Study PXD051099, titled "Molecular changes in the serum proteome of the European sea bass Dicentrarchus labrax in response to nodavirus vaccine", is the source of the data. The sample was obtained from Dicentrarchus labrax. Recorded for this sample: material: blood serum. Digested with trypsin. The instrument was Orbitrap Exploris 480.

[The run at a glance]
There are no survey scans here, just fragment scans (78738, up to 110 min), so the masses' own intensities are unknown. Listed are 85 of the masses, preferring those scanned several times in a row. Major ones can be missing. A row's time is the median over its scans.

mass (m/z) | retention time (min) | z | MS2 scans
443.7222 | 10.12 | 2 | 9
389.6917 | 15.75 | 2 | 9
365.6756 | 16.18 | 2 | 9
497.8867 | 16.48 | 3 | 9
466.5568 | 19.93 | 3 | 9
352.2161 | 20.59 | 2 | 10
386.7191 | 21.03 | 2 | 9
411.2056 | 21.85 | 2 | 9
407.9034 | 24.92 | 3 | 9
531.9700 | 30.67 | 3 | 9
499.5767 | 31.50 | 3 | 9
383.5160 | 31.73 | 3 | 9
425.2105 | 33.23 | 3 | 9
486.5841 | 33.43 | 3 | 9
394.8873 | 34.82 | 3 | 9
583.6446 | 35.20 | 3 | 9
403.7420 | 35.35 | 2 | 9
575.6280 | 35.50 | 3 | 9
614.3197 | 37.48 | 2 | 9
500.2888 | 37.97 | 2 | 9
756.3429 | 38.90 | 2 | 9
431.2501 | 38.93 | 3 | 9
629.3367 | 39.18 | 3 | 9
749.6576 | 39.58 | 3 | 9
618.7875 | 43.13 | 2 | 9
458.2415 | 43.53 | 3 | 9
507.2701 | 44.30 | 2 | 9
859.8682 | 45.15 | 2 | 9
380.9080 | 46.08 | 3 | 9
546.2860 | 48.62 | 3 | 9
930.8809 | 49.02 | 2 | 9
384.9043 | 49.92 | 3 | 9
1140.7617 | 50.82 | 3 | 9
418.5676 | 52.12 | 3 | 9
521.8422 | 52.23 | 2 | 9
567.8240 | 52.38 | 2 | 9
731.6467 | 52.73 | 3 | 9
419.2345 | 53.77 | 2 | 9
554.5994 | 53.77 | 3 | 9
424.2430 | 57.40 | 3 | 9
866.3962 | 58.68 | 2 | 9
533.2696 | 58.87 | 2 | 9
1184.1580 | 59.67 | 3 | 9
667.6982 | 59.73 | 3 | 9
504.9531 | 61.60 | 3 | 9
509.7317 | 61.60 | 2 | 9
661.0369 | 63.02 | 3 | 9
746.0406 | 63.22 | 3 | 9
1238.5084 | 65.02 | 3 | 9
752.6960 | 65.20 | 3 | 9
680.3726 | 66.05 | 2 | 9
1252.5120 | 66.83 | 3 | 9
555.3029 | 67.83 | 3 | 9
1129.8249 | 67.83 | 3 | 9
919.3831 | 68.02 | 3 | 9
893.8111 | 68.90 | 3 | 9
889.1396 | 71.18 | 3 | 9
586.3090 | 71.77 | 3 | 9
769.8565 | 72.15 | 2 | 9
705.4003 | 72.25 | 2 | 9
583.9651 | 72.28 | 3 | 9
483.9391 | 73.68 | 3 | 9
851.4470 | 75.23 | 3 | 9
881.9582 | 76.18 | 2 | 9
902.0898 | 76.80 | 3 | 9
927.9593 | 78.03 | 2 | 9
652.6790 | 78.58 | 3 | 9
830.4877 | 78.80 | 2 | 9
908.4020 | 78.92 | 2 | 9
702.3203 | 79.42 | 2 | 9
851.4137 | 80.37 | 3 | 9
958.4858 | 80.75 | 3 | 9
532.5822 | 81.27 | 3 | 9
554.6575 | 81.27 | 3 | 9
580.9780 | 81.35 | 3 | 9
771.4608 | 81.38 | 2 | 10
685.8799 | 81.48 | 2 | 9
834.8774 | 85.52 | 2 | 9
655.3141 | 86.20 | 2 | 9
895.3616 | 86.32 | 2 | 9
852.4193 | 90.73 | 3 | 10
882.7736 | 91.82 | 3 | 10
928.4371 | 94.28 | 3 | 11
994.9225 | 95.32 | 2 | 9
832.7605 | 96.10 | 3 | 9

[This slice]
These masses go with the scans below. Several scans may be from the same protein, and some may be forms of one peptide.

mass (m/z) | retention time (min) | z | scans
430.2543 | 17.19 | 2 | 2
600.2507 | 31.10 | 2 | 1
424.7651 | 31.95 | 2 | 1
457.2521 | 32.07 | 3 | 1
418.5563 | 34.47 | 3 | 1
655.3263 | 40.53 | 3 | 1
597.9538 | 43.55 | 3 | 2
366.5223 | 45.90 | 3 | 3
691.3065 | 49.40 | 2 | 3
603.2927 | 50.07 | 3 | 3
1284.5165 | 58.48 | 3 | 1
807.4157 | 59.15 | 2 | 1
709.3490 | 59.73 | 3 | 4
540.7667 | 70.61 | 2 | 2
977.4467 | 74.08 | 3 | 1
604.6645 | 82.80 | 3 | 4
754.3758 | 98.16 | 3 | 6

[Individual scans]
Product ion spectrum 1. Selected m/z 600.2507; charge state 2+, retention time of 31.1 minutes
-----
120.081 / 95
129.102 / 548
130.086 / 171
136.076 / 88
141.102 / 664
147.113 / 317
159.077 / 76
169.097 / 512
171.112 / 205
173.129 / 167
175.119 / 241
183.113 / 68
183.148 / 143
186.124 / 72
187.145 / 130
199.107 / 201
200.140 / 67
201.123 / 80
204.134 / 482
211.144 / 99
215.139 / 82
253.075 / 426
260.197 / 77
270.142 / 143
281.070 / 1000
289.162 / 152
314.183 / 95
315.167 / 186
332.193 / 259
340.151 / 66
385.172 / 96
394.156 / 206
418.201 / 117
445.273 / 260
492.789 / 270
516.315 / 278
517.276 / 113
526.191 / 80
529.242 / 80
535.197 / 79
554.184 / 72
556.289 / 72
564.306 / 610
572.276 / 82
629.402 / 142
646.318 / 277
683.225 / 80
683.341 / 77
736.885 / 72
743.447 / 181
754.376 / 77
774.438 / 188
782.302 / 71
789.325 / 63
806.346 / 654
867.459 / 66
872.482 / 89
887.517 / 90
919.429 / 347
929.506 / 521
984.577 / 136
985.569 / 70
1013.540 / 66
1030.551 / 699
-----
Potential peptides:
- C(pyrocam)HLC(cam)EVENR (prob. 0.75)
From: Attractin (atrn, A0A8C4I4W0), if the peptide is right
Ions assigned: 281.070: b2, 806.346: y6, 253.075: a2, 919.429: y7, 646.318: y5, 175.119: y1, 394.156: b3, 289.162: y2, 418.201: y3, 517.276: y4, 526.191: a4, 683.225: b5, 554.184: b4, 782.302: b6, 789.325: y6-NH3

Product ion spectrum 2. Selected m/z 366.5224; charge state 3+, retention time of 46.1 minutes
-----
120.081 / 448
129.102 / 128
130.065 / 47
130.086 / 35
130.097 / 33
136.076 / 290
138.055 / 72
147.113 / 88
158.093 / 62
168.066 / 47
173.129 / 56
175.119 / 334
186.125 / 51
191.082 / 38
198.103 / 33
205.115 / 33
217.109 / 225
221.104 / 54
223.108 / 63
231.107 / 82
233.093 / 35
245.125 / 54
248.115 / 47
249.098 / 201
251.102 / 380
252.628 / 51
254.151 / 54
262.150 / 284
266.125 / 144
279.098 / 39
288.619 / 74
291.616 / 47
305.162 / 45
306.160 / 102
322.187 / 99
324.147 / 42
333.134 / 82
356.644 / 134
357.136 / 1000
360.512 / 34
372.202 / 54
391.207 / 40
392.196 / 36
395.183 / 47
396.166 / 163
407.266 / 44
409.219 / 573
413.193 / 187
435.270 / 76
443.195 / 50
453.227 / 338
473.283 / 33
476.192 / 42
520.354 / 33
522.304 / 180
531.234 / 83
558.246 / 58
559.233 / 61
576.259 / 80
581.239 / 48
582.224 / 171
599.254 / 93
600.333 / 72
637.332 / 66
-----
Potential peptides:
- QHFYLFSR (prob. 0.99)
From: Apolipoprotein M (A0A8C4EH70)
Ions assigned: 409.219: y3, 120.081: immonium F, 175.119: y1, 136.076: immonium Y, 262.150: y2, 249.098: b2-NH3, 413.193: b3, 522.304: y4, 396.166: b3-NH3, 266.125: b2, 576.259: b4, 158.093: y1-NH3, 559.233: b4-NH3, 558.246: b4-H2O, 245.125: y2-NH3, 395.183: b3-H2O, 248.115: b2-H2O, 391.207: y3-H2O, 392.196: y3-NH3, 205.115: y3 2+

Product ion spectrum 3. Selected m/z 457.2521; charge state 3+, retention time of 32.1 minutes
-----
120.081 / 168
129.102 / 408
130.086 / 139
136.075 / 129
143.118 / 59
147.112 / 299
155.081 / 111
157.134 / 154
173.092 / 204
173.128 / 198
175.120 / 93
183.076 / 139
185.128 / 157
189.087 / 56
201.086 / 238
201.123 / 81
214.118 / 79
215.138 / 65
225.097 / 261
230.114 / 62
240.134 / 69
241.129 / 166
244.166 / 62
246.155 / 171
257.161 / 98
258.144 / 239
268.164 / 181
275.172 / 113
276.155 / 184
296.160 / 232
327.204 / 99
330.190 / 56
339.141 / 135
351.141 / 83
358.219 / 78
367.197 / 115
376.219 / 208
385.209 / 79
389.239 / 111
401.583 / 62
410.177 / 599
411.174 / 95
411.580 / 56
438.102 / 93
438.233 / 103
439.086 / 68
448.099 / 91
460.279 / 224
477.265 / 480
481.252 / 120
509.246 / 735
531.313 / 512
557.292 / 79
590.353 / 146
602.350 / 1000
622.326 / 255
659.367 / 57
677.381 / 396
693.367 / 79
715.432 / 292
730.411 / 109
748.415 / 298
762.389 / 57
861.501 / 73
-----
Potential peptides:
- SHNAVLASLTTQK (prob. 0.99)
From: Attractin (atrn, A0A8C4I4W0)
Ions assigned: 509.246: b5, 410.177: b4, 477.265: y4, 129.102: y1-H2O, 677.381: y6, 147.112: y1, 748.415: y7, 225.097: b2, 622.326: b6, 258.144: y2-NH3, 376.219: y3, 173.128: internal-SL-CO, 185.128: internal-LA, 157.134: internal-LA-CO, 590.353: y5, 130.086: y1-NH3, 339.141: b3, 481.252: a5, 275.172: y2, 730.411: y7-H2O, 257.161: y2-H2O, 201.123: internal-SL, 693.367: b7, 861.501: y8, 215.138: internal-LT, 230.114: internal-TQ, 659.367: y6-H2O, 762.389: b8-H2O, 330.190: y6-H2O 2+

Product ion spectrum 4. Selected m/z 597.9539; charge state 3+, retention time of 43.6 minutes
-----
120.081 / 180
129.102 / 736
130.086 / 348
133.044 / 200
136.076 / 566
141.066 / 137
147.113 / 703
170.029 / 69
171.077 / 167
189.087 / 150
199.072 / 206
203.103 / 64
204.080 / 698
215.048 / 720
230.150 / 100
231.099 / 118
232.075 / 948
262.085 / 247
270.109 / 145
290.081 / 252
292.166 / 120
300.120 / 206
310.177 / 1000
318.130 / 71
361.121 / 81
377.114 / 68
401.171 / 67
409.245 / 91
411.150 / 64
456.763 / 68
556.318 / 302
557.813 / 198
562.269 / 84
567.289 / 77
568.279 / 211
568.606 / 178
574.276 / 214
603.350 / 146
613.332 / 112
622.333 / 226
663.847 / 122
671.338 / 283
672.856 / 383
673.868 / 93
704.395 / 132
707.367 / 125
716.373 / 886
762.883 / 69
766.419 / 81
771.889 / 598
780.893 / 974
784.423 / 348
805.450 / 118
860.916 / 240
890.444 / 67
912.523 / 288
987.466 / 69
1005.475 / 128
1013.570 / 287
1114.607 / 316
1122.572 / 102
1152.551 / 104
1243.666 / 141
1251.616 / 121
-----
Potential peptides: unidentified

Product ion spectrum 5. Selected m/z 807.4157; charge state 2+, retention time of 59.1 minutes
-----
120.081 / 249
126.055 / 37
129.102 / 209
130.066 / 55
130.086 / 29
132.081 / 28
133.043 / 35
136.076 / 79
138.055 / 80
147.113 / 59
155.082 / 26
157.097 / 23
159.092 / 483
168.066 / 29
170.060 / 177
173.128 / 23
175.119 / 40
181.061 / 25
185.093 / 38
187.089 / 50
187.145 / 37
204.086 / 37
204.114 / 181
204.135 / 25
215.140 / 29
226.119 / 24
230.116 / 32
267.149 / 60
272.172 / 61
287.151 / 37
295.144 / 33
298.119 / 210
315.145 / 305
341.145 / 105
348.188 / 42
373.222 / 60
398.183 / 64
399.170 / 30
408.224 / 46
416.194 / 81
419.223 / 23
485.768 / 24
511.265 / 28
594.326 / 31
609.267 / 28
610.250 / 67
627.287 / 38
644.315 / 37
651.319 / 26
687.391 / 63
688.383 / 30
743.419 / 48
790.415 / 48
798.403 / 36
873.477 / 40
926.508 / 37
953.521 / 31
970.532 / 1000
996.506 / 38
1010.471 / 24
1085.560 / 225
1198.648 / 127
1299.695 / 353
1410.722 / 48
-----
Potential peptides:
- WQTLDPSVNTVTPR (prob. 0.99)
From: Attractin (atrn, A0A8C4I4W0)
Ions assigned: 970.532: y9, 159.092: immonium W, 1299.695: y12, 315.145: b2, 1085.560: y10, 298.119: b2-NH3, 1198.648: y11, 416.194: b3, 398.183: b3-H2O, 272.172: y2, 373.222: y3, 1410.722: y13-NH3, 175.119: y1, 873.477: y8, 185.093: internal-PS, 187.145: internal-TL-CO, 287.151: a2, 230.116: internal-QT, 399.170: b3-NH3, 215.140: internal-TL, 511.265: b4-H2O, 485.768: y9 2+, 157.097: internal-PS-CO

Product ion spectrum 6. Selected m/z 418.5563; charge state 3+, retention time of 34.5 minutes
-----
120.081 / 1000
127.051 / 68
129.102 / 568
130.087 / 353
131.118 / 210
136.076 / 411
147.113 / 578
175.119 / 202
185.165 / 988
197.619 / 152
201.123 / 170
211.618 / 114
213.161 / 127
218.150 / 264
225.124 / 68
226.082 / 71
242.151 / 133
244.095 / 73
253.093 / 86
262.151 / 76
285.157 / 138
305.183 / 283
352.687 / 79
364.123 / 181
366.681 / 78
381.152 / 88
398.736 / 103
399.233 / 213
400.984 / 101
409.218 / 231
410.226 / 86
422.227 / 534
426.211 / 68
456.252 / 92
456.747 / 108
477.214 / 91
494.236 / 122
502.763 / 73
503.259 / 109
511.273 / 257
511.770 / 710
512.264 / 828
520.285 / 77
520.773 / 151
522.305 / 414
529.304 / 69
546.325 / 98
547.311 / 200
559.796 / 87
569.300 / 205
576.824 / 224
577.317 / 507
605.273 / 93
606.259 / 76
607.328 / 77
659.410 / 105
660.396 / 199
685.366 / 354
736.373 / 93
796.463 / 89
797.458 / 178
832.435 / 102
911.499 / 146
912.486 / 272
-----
Against scan 2, this peptide measures about 156.10 Da heavier. Shared peaks include that scan's y1, y2, y3 and y4. Moved by the same mass: that scan's b2 to 422.227 (b3 here), b3 to 569.300 (b4 here).
Potential peptides:
- RQHFYLFSR (prob. 0.99)
From: Apolipoprotein M (A0A8C4EH70)
Ions assigned: 120.081: immonium F, 422.227: b3, 522.305: y4, 136.076: immonium Y, 685.366: y5, 409.218: y3, 569.300: b4, 175.119: y1, 211.618: b3 2+, 832.435: y6, 366.681: b5 2+, 262.151: y2
Probably co-isolated: VLQDHLQLSAK, charge 3, m/z 417.91; its peaks: 147.113: y1, 213.161: b2, 218.150: y2, 305.183: y3, 546.325: y5, 659.410: y6, 911.499: y8

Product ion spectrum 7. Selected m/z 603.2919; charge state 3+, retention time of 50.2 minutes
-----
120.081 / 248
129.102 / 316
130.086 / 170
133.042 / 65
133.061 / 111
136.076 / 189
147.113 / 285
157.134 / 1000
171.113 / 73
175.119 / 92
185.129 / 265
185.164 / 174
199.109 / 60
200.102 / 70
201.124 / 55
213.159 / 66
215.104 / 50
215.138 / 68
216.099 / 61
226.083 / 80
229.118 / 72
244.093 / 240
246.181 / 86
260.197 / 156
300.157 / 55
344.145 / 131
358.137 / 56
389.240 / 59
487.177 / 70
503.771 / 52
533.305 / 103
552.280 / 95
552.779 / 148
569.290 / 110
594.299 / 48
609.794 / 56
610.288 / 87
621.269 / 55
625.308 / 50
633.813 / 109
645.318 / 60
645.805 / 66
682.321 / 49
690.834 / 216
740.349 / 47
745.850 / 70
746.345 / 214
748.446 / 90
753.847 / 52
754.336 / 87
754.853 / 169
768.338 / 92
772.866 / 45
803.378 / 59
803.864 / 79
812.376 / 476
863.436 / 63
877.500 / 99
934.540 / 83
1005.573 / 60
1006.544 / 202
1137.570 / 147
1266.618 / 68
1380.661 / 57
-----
Potential peptides:
- ALDQNEMEEFRAQVK (prob. 0.99)
From: Apolipoprotein M (A0A8C4EH70)
Ions assigned: 157.134: a2, 812.376: y13 2+, 129.102: y1-H2O, 147.113: y1, 185.129: b2, 120.081: immonium F, 244.093: internal-DQ, 690.834: y11 2+, 746.345: y12-NH3 2+, 1006.544: y8, 130.086: y1-NH3, 754.853: y12 2+, 1137.570: y9, 569.290: y9 2+, 633.813: y10 2+, 877.500: y7, 748.446: y6, 246.181: y2, 803.864: y13-NH3 2+, 229.118: internal-LD, 200.102: internal-AQ, 745.850: y12-H2O 2+, 487.177: internal-DQNE, 1266.618: y10, 216.099: internal-DQ-CO, 803.378: y13-H2O 2+, 1380.661: y11, 358.137: internal-DQN, 201.124: internal-LD-CO, 300.157: b3, 503.771: y8 2+, 625.308: y10-NH3 2+, 682.321: y11-NH3 2+

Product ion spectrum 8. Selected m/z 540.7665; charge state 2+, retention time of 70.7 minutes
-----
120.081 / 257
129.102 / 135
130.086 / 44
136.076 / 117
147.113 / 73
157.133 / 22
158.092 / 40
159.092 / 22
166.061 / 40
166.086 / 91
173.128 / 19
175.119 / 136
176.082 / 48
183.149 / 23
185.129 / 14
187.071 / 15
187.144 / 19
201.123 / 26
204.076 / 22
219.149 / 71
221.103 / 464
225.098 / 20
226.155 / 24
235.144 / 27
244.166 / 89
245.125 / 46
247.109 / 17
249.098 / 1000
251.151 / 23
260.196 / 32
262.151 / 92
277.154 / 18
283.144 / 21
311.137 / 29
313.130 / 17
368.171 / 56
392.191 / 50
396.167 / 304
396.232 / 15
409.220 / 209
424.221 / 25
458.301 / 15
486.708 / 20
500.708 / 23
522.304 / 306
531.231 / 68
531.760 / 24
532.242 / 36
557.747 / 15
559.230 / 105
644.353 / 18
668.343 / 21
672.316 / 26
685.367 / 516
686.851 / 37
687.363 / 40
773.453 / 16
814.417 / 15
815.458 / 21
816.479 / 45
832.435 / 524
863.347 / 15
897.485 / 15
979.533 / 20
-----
Relative to scan 2, the neutral mass is about 17.03 Da lighter. Shared peaks include that scan's y1, y2, y3 and y4. Shifted by that mass: scan 2's b2 to 249.098, b3 to 396.167, b4 to 559.230.
Potential peptides:
- (pyro)-QHFYLFSR (prob. 0.99)
From: Apolipoprotein M (A0A8C4EH70)
Ions assigned: 249.098: b2, 832.435: y6, 685.367: y5, 221.103: a2, 522.304: y4, 396.167: b3, 120.081: immonium F, 409.220: y3, 175.119: y1, 136.076: immonium Y, 559.230: b4, 262.151: y2, 531.231: a4, 368.171: a3, 392.191: y3-NH3, 245.125: y2-NH3, 158.092: y1-NH3, 311.137: internal-FY, 672.316: b5, 424.221: internal-FYL, 531.760: precursor-H2O 2+, 283.144: internal-FY-CO, 668.343: y5-NH3, 277.154: internal-YL

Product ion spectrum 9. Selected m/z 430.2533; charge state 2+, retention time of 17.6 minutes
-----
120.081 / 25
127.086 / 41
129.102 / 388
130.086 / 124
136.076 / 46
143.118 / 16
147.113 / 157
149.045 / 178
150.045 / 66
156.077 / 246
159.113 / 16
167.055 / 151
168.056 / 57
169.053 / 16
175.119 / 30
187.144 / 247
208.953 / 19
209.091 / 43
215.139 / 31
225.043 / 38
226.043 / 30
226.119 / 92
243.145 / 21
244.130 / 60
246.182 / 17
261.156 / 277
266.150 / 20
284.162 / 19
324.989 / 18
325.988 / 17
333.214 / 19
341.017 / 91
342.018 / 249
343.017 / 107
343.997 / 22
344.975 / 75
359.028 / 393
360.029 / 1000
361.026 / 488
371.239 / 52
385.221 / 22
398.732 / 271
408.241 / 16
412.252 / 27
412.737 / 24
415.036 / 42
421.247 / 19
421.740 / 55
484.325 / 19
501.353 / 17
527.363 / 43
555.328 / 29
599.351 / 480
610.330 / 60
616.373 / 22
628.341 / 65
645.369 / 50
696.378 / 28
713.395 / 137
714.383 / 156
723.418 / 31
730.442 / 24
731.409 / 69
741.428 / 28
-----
Potential peptides:
- TIRLDNK (prob. 0.99)
From: Apolipoprotein M (A0A8C4EH70)
Ions assigned: 599.351: b5, 129.102: y1-H2O, 261.156: y2, 187.144: a2, 147.113: y1, 713.395: b6, 130.086: y1-NH3, 628.341: y5-NH3, 244.130: y2-NH3, 421.740: precursor-NH3 2+, 371.239: b3, 645.369: y5, 215.139: b2, 741.428: y6-NH3, 385.221: internal-RLD, 243.145: y2-H2O, 421.247: precursor-H2O 2+, 484.325: b4

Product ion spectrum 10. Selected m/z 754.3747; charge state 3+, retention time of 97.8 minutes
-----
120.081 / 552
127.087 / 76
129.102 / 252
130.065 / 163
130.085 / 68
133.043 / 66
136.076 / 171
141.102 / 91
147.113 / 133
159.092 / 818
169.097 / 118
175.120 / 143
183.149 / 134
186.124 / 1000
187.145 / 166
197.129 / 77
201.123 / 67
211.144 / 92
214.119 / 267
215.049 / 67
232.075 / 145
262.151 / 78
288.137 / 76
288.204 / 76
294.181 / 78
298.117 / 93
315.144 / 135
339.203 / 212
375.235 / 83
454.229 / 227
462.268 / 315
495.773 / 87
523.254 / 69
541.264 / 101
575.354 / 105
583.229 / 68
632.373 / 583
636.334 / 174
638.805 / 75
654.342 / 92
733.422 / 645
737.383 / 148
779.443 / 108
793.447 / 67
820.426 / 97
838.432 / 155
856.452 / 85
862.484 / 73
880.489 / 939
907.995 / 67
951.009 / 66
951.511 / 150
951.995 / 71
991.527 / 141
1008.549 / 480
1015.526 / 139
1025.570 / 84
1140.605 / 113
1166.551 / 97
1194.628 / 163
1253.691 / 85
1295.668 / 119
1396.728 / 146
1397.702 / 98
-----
Potential peptides: unassigned

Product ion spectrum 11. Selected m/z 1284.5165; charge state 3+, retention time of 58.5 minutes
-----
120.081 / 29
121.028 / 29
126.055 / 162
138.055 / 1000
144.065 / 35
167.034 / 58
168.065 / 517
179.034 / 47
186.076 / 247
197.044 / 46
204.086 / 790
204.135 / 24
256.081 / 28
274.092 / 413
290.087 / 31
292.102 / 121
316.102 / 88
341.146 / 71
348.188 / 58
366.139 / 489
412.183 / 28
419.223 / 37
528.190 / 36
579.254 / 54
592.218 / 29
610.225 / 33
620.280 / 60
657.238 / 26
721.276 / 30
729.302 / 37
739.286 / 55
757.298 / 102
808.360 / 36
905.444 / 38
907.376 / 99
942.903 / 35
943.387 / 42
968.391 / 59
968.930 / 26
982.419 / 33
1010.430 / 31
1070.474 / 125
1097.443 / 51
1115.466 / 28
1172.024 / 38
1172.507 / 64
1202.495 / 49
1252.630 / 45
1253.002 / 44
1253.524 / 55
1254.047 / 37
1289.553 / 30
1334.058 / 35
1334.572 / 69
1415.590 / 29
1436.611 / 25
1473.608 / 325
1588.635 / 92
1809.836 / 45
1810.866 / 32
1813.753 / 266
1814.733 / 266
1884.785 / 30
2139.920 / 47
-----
Potential peptides: not identified

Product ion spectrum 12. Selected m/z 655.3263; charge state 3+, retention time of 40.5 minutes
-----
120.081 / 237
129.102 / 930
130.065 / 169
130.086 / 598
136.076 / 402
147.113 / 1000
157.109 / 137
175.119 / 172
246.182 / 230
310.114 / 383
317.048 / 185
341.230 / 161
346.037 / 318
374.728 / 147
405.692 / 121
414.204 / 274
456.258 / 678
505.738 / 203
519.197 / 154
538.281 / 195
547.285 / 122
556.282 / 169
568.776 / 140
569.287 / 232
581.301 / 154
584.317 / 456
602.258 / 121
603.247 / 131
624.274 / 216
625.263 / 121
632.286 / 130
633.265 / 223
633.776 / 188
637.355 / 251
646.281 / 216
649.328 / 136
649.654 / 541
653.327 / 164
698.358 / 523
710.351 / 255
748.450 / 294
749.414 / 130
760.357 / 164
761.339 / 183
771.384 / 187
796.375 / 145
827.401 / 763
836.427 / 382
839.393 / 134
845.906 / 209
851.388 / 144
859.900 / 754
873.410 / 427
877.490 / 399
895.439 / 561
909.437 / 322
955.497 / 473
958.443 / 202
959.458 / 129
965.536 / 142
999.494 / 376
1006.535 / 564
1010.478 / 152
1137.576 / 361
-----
Relative to scan 7, the neutral mass is about 156.10 Da heavier. Shared peaks include scan 7's y1, y2, y6, y7, y8, y9 and y9 2+. Moved by the same mass: that scan's b2 to 341.230 (b3 here), b3 to 456.258 (b4 here).
Potential peptides:
- RALDQNEMEEFRAQVK (prob. 0.99)
From: Apolipoprotein M (A0A8C4EH70)
Ions assigned: 147.113: y1, 129.102: y1-H2O, 827.401: b7, 859.900: b14 2+, 456.258: b4, 130.086: y1-NH3, 1006.535: y8, 895.439: y15-H2O 2+, 649.654: precursor-NH3 3+, 698.358: b6, 584.317: b5, 877.490: y7, 1137.576: y9, 909.437: b15 2+, 748.450: y6, 414.204: b7 2+, 120.081: immonium F, 569.287: y9 2+, 246.182: y2, 958.443: b8, 760.357: b12 2+, 341.230: b3, 374.728: y6 2+, 851.388: b14-NH3 2+, 649.328: precursor-H2O 3+, 405.692: b7-NH3 2+
Probably co-isolated: RPPEQYIAHYEVSYGR, charge 3, m/z 655.66; its peaks: 175.119: y1, 581.301: y5, 710.351: y6, 771.384: b6, 873.410: y7, 955.497: b8

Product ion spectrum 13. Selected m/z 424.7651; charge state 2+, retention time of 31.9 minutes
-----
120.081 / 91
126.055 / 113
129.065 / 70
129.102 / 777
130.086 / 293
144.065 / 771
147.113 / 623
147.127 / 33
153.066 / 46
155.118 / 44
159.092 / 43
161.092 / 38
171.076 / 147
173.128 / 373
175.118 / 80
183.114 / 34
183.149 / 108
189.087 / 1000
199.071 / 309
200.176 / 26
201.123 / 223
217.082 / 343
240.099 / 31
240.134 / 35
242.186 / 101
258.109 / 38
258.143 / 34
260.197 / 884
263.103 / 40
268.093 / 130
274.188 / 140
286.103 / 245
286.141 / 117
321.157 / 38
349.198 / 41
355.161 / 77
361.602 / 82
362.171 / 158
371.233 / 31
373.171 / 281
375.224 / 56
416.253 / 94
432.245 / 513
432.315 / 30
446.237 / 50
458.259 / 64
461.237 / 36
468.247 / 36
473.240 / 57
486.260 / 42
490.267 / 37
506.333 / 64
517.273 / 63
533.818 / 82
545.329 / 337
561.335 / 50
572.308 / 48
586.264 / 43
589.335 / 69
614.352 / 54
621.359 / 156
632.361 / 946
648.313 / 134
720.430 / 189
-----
Potential peptides:
- KVDFVLK (prob. 0.99)
From: Attractin (atrn, A0A8C4I4W0)
Ions assigned: 260.197: y2, 129.102: y1-H2O, 147.113: y1, 130.086: y1-NH3, 720.430: y6, 362.171: internal-VDF, 621.359: y5, 242.186: y2-H2O, 416.253: precursor-NH3 2+, 120.081: immonium F, 589.335: b5, 506.333: y4, 473.240: b4-NH3, 561.335: a5, 572.308: b5-NH3, 490.267: b4, 461.237: internal-VDFV, 200.176: a2
Probably co-isolated: DTSLGDIK, charge 2, m/z 424.72; its peaks: 217.082: b2, 375.224: y3, 432.245: y4, 545.329: y5, 632.361: y6

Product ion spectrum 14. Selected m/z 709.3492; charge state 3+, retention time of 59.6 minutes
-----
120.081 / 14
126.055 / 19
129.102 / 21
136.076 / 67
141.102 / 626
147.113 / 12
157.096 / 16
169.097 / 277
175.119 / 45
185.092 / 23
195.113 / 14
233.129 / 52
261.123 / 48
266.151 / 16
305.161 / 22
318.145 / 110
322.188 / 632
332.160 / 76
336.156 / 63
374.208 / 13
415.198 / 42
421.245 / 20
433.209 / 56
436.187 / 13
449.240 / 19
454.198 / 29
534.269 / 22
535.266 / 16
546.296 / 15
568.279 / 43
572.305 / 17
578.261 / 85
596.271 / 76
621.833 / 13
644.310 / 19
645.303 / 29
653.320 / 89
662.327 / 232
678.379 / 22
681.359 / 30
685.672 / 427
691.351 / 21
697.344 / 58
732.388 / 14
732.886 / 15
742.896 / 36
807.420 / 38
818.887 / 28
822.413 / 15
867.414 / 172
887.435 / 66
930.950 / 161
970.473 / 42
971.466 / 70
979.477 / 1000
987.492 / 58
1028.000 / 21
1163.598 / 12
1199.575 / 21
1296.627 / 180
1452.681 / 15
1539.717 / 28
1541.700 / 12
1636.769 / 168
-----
Potential peptides:
- APPSC(cam)EELVRPLDQPDFR (prob. 0.99)
From: Apolipoprotein M (A0A8C4EH70)
Ions assigned: 979.477: y16 2+, 322.188: y2, 141.102: a2, 685.672: y17 3+, 169.097: b2, 662.327: y5, 930.950: y15 2+, 653.320: y16 3+, 887.435: y14 2+, 987.492: y8, 175.119: y1, 970.473: y8-NH3, 807.420: y13 2+, 742.896: y12 2+, 645.303: y5-NH3, 185.092: internal-PS, 305.161: y2-NH3, 534.269: y4, 678.379: y11 2+, 1028.000: y17 2+, 644.310: y5-H2O, 572.305: y9 2+, 157.096: internal-PS-CO, 266.151: b3, 120.081: immonium F, 195.113: internal-PP, 621.833: y10 2+

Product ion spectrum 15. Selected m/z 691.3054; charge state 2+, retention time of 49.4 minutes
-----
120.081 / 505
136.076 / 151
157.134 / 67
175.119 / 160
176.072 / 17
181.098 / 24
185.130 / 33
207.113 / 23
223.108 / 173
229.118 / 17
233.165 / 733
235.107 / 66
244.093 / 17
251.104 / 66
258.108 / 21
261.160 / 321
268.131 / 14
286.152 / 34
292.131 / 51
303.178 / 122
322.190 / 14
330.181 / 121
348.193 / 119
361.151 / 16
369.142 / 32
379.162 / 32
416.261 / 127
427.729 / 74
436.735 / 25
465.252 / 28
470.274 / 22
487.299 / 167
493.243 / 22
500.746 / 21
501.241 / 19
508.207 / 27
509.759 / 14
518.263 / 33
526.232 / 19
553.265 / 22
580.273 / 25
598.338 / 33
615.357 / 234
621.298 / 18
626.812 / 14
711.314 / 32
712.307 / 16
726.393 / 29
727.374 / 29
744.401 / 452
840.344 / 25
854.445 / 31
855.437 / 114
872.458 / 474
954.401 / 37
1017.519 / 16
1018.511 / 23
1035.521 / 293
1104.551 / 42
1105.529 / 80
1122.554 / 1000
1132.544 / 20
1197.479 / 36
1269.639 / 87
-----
Relative to scan 7, this peptide measures about 426.26 Da lighter. Shared peaks include scan 7's b2. Moved by the same mass: that scan's y6 to 322.190 (y2 here), y8 to 580.273 (y4 here), y9 to 711.314 (y5 here), y10 to 840.344 (y6 here), y11 to 954.401 (y7 here).
Potential peptides:
- ALDQNEMEEFR (prob. 0.90)
From: Apolipoprotein M (A0A8C4EH70)
Ions assigned: 120.081: immonium F, 175.119: y1, 157.134: a2, 954.401: y7, 1197.479: y9, 185.130: b2, 711.314: y5, 840.344: y6, 580.273: y4, 322.190: y2
Probably co-isolated: LFSYQEQALQR, charge 2, m/z 691.86; its peaks: 261.160: b2, 303.178: y2, 348.193: b3, 416.261: y3, 487.299: y4, 615.357: y5, 744.401: y6, 872.458: y7, 1035.521: y8, 1122.554: y9

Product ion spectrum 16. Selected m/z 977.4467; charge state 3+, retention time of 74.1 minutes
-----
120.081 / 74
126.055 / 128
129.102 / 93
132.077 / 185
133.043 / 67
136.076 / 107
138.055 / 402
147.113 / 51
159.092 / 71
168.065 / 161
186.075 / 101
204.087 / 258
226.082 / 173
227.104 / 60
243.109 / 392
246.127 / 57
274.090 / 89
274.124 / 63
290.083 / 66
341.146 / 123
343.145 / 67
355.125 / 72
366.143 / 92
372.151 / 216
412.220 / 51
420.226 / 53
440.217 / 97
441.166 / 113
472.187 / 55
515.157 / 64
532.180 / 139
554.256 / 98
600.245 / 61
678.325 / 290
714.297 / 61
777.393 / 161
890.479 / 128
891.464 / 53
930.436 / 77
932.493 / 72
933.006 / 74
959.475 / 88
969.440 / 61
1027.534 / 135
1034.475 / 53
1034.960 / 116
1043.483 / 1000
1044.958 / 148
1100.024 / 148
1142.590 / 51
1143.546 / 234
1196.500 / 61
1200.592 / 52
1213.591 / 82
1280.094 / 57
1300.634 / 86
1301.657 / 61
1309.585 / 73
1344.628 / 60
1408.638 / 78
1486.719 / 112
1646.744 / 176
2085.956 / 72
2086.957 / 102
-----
Potential peptides:
- NQEC(cam)ISLPENVC(cam)GESWHLVGNSC(cam)LK (prob. 0.99)
From: Attractin (atrn, A0A8C4I4W0)
Ions assigned: 1043.483: y18 2+, 243.109: b2, 678.325: y6, 1143.546: y20 2+, 372.151: b3, 1646.744: y14, 226.082: b2-NH3, 777.393: y7, 1100.024: y19 2+, 532.180: b4, 1027.534: y9, 890.479: y8, 341.146: internal-PEN, 1034.960: y18-NH3 2+, 1486.719: y13, 2086.957: y18 M+1, 440.217: internal-PENV, 129.102: y1-H2O, 1300.634: y11, 1408.638: y24 2+, 930.436: y16 2+, 355.125: b3-NH3, 2085.956: y18, 159.092: immonium W, 133.043: immonium C(cam), 290.083: internal-EC(cam), 515.157: b4-NH3, 274.124: internal-C(cam)I, 714.297: b6-H2O, 600.245: internal-PENVC(cam), 227.104: internal-PE, 1344.628: y23 2+, 246.127: internal-C(cam)I-CO, 1280.094: y22 2+, 1034.475: y18-H2O 2+, 420.226: y3, 147.113: y1

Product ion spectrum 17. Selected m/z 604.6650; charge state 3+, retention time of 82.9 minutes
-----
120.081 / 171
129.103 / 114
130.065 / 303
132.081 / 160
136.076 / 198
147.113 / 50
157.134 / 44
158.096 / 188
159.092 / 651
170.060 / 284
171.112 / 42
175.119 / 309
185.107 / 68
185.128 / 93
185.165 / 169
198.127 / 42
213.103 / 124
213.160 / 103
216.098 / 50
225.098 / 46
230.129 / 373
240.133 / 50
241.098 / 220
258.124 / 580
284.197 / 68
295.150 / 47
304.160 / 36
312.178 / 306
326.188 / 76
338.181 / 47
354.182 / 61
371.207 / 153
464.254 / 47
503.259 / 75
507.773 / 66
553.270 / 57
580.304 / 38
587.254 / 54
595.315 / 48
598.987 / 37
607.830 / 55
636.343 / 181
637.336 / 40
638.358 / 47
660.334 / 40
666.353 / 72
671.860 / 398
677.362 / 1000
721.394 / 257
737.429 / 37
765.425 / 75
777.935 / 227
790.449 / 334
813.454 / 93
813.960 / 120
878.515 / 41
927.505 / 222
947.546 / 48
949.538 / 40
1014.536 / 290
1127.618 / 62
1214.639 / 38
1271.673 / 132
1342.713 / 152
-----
Potential peptides:
- WALVAGSLSHLPYLER (prob. 0.99)
From: Apolipoprotein M (A0A8C4EH70)
Ions assigned: 677.362: y5, 159.092: immonium W, 258.124: b2, 671.860: y12 2+, 230.129: a2, 790.449: y6, 175.119: y1, 1014.536: y8, 721.394: y13 2+, 777.935: y14 2+, 927.505: y7, 136.076: immonium Y, 636.343: y11 2+, 185.165: internal-LV-CO, 371.207: b3, 1342.713: y12, 1271.673: y11, 813.960: y15 2+ M+1, 213.160: internal-LV, 185.128: internal-AL, 813.454: y15 2+, 284.197: internal-ALV, 507.773: y8 2+, 1127.618: y9, 607.830: y10 2+, 216.098: internal-AGS, 464.254: y7 2+, 338.181: internal-LSH, 225.098: internal-SH, 157.134: internal-AL-CO, 171.112: internal-VA, 660.334: y5-NH3, 580.304: y4, 598.987: precursor-NH3 3+, 304.160: y2

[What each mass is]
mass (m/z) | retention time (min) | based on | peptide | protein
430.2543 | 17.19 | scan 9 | TIRLDNK | Apolipoprotein M (A0A8C4EH70)
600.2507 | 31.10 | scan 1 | C(pyrocam)HLC(cam)EVENR (uncertain) | atrn, if the peptide is right
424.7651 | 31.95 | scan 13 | KVDFVLK | atrn
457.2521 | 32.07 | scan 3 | SHNAVLASLTTQK | atrn
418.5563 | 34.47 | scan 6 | RQHFYLFSR | Apolipoprotein M (A0A8C4EH70)
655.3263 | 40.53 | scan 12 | RALDQNEMEEFRAQVK | Apolipoprotein M (A0A8C4EH70)
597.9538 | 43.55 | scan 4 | unassigned | -
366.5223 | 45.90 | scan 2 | QHFYLFSR | Apolipoprotein M (A0A8C4EH70)
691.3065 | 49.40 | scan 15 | ALDQNEMEEFR | Apolipoprotein M (A0A8C4EH70)
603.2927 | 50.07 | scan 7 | ALDQNEMEEFRAQVK | Apolipoprotein M (A0A8C4EH70)
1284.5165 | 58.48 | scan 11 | unassigned | -
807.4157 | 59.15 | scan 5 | WQTLDPSVNTVTPR | atrn
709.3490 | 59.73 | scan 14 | APPSC(cam)EELVRPLDQPDFR | Apolipoprotein M (A0A8C4EH70)
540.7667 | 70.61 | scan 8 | (pyro)-QHFYLFSR | Apolipoprotein M (A0A8C4EH70)
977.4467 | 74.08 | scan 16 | NQEC(cam)ISLPENVC(cam)GESWHLVGNSC(cam)LK | atrn
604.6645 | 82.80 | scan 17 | WALVAGSLSHLPYLER | Apolipoprotein M (A0A8C4EH70)
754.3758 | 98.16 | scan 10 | unassigned | -

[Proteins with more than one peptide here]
- Scans 2, 6, 7, 8, 9, 12, 14, 15 and 17: 8 peptides of Apolipoprotein M (A0A8C4EH70). These scans cover residues 22-39, 45-60, 85-91, 140-148 and 150-165 of its 196 residues.
- Scans 3, 5, 13 and 16: 4 peptides of Attractin (atrn, A0A8C4I4W0). These scans cover residues 356-369, 751-775 and 792-811 of its 1405 residues. Scan 1 may belong here too.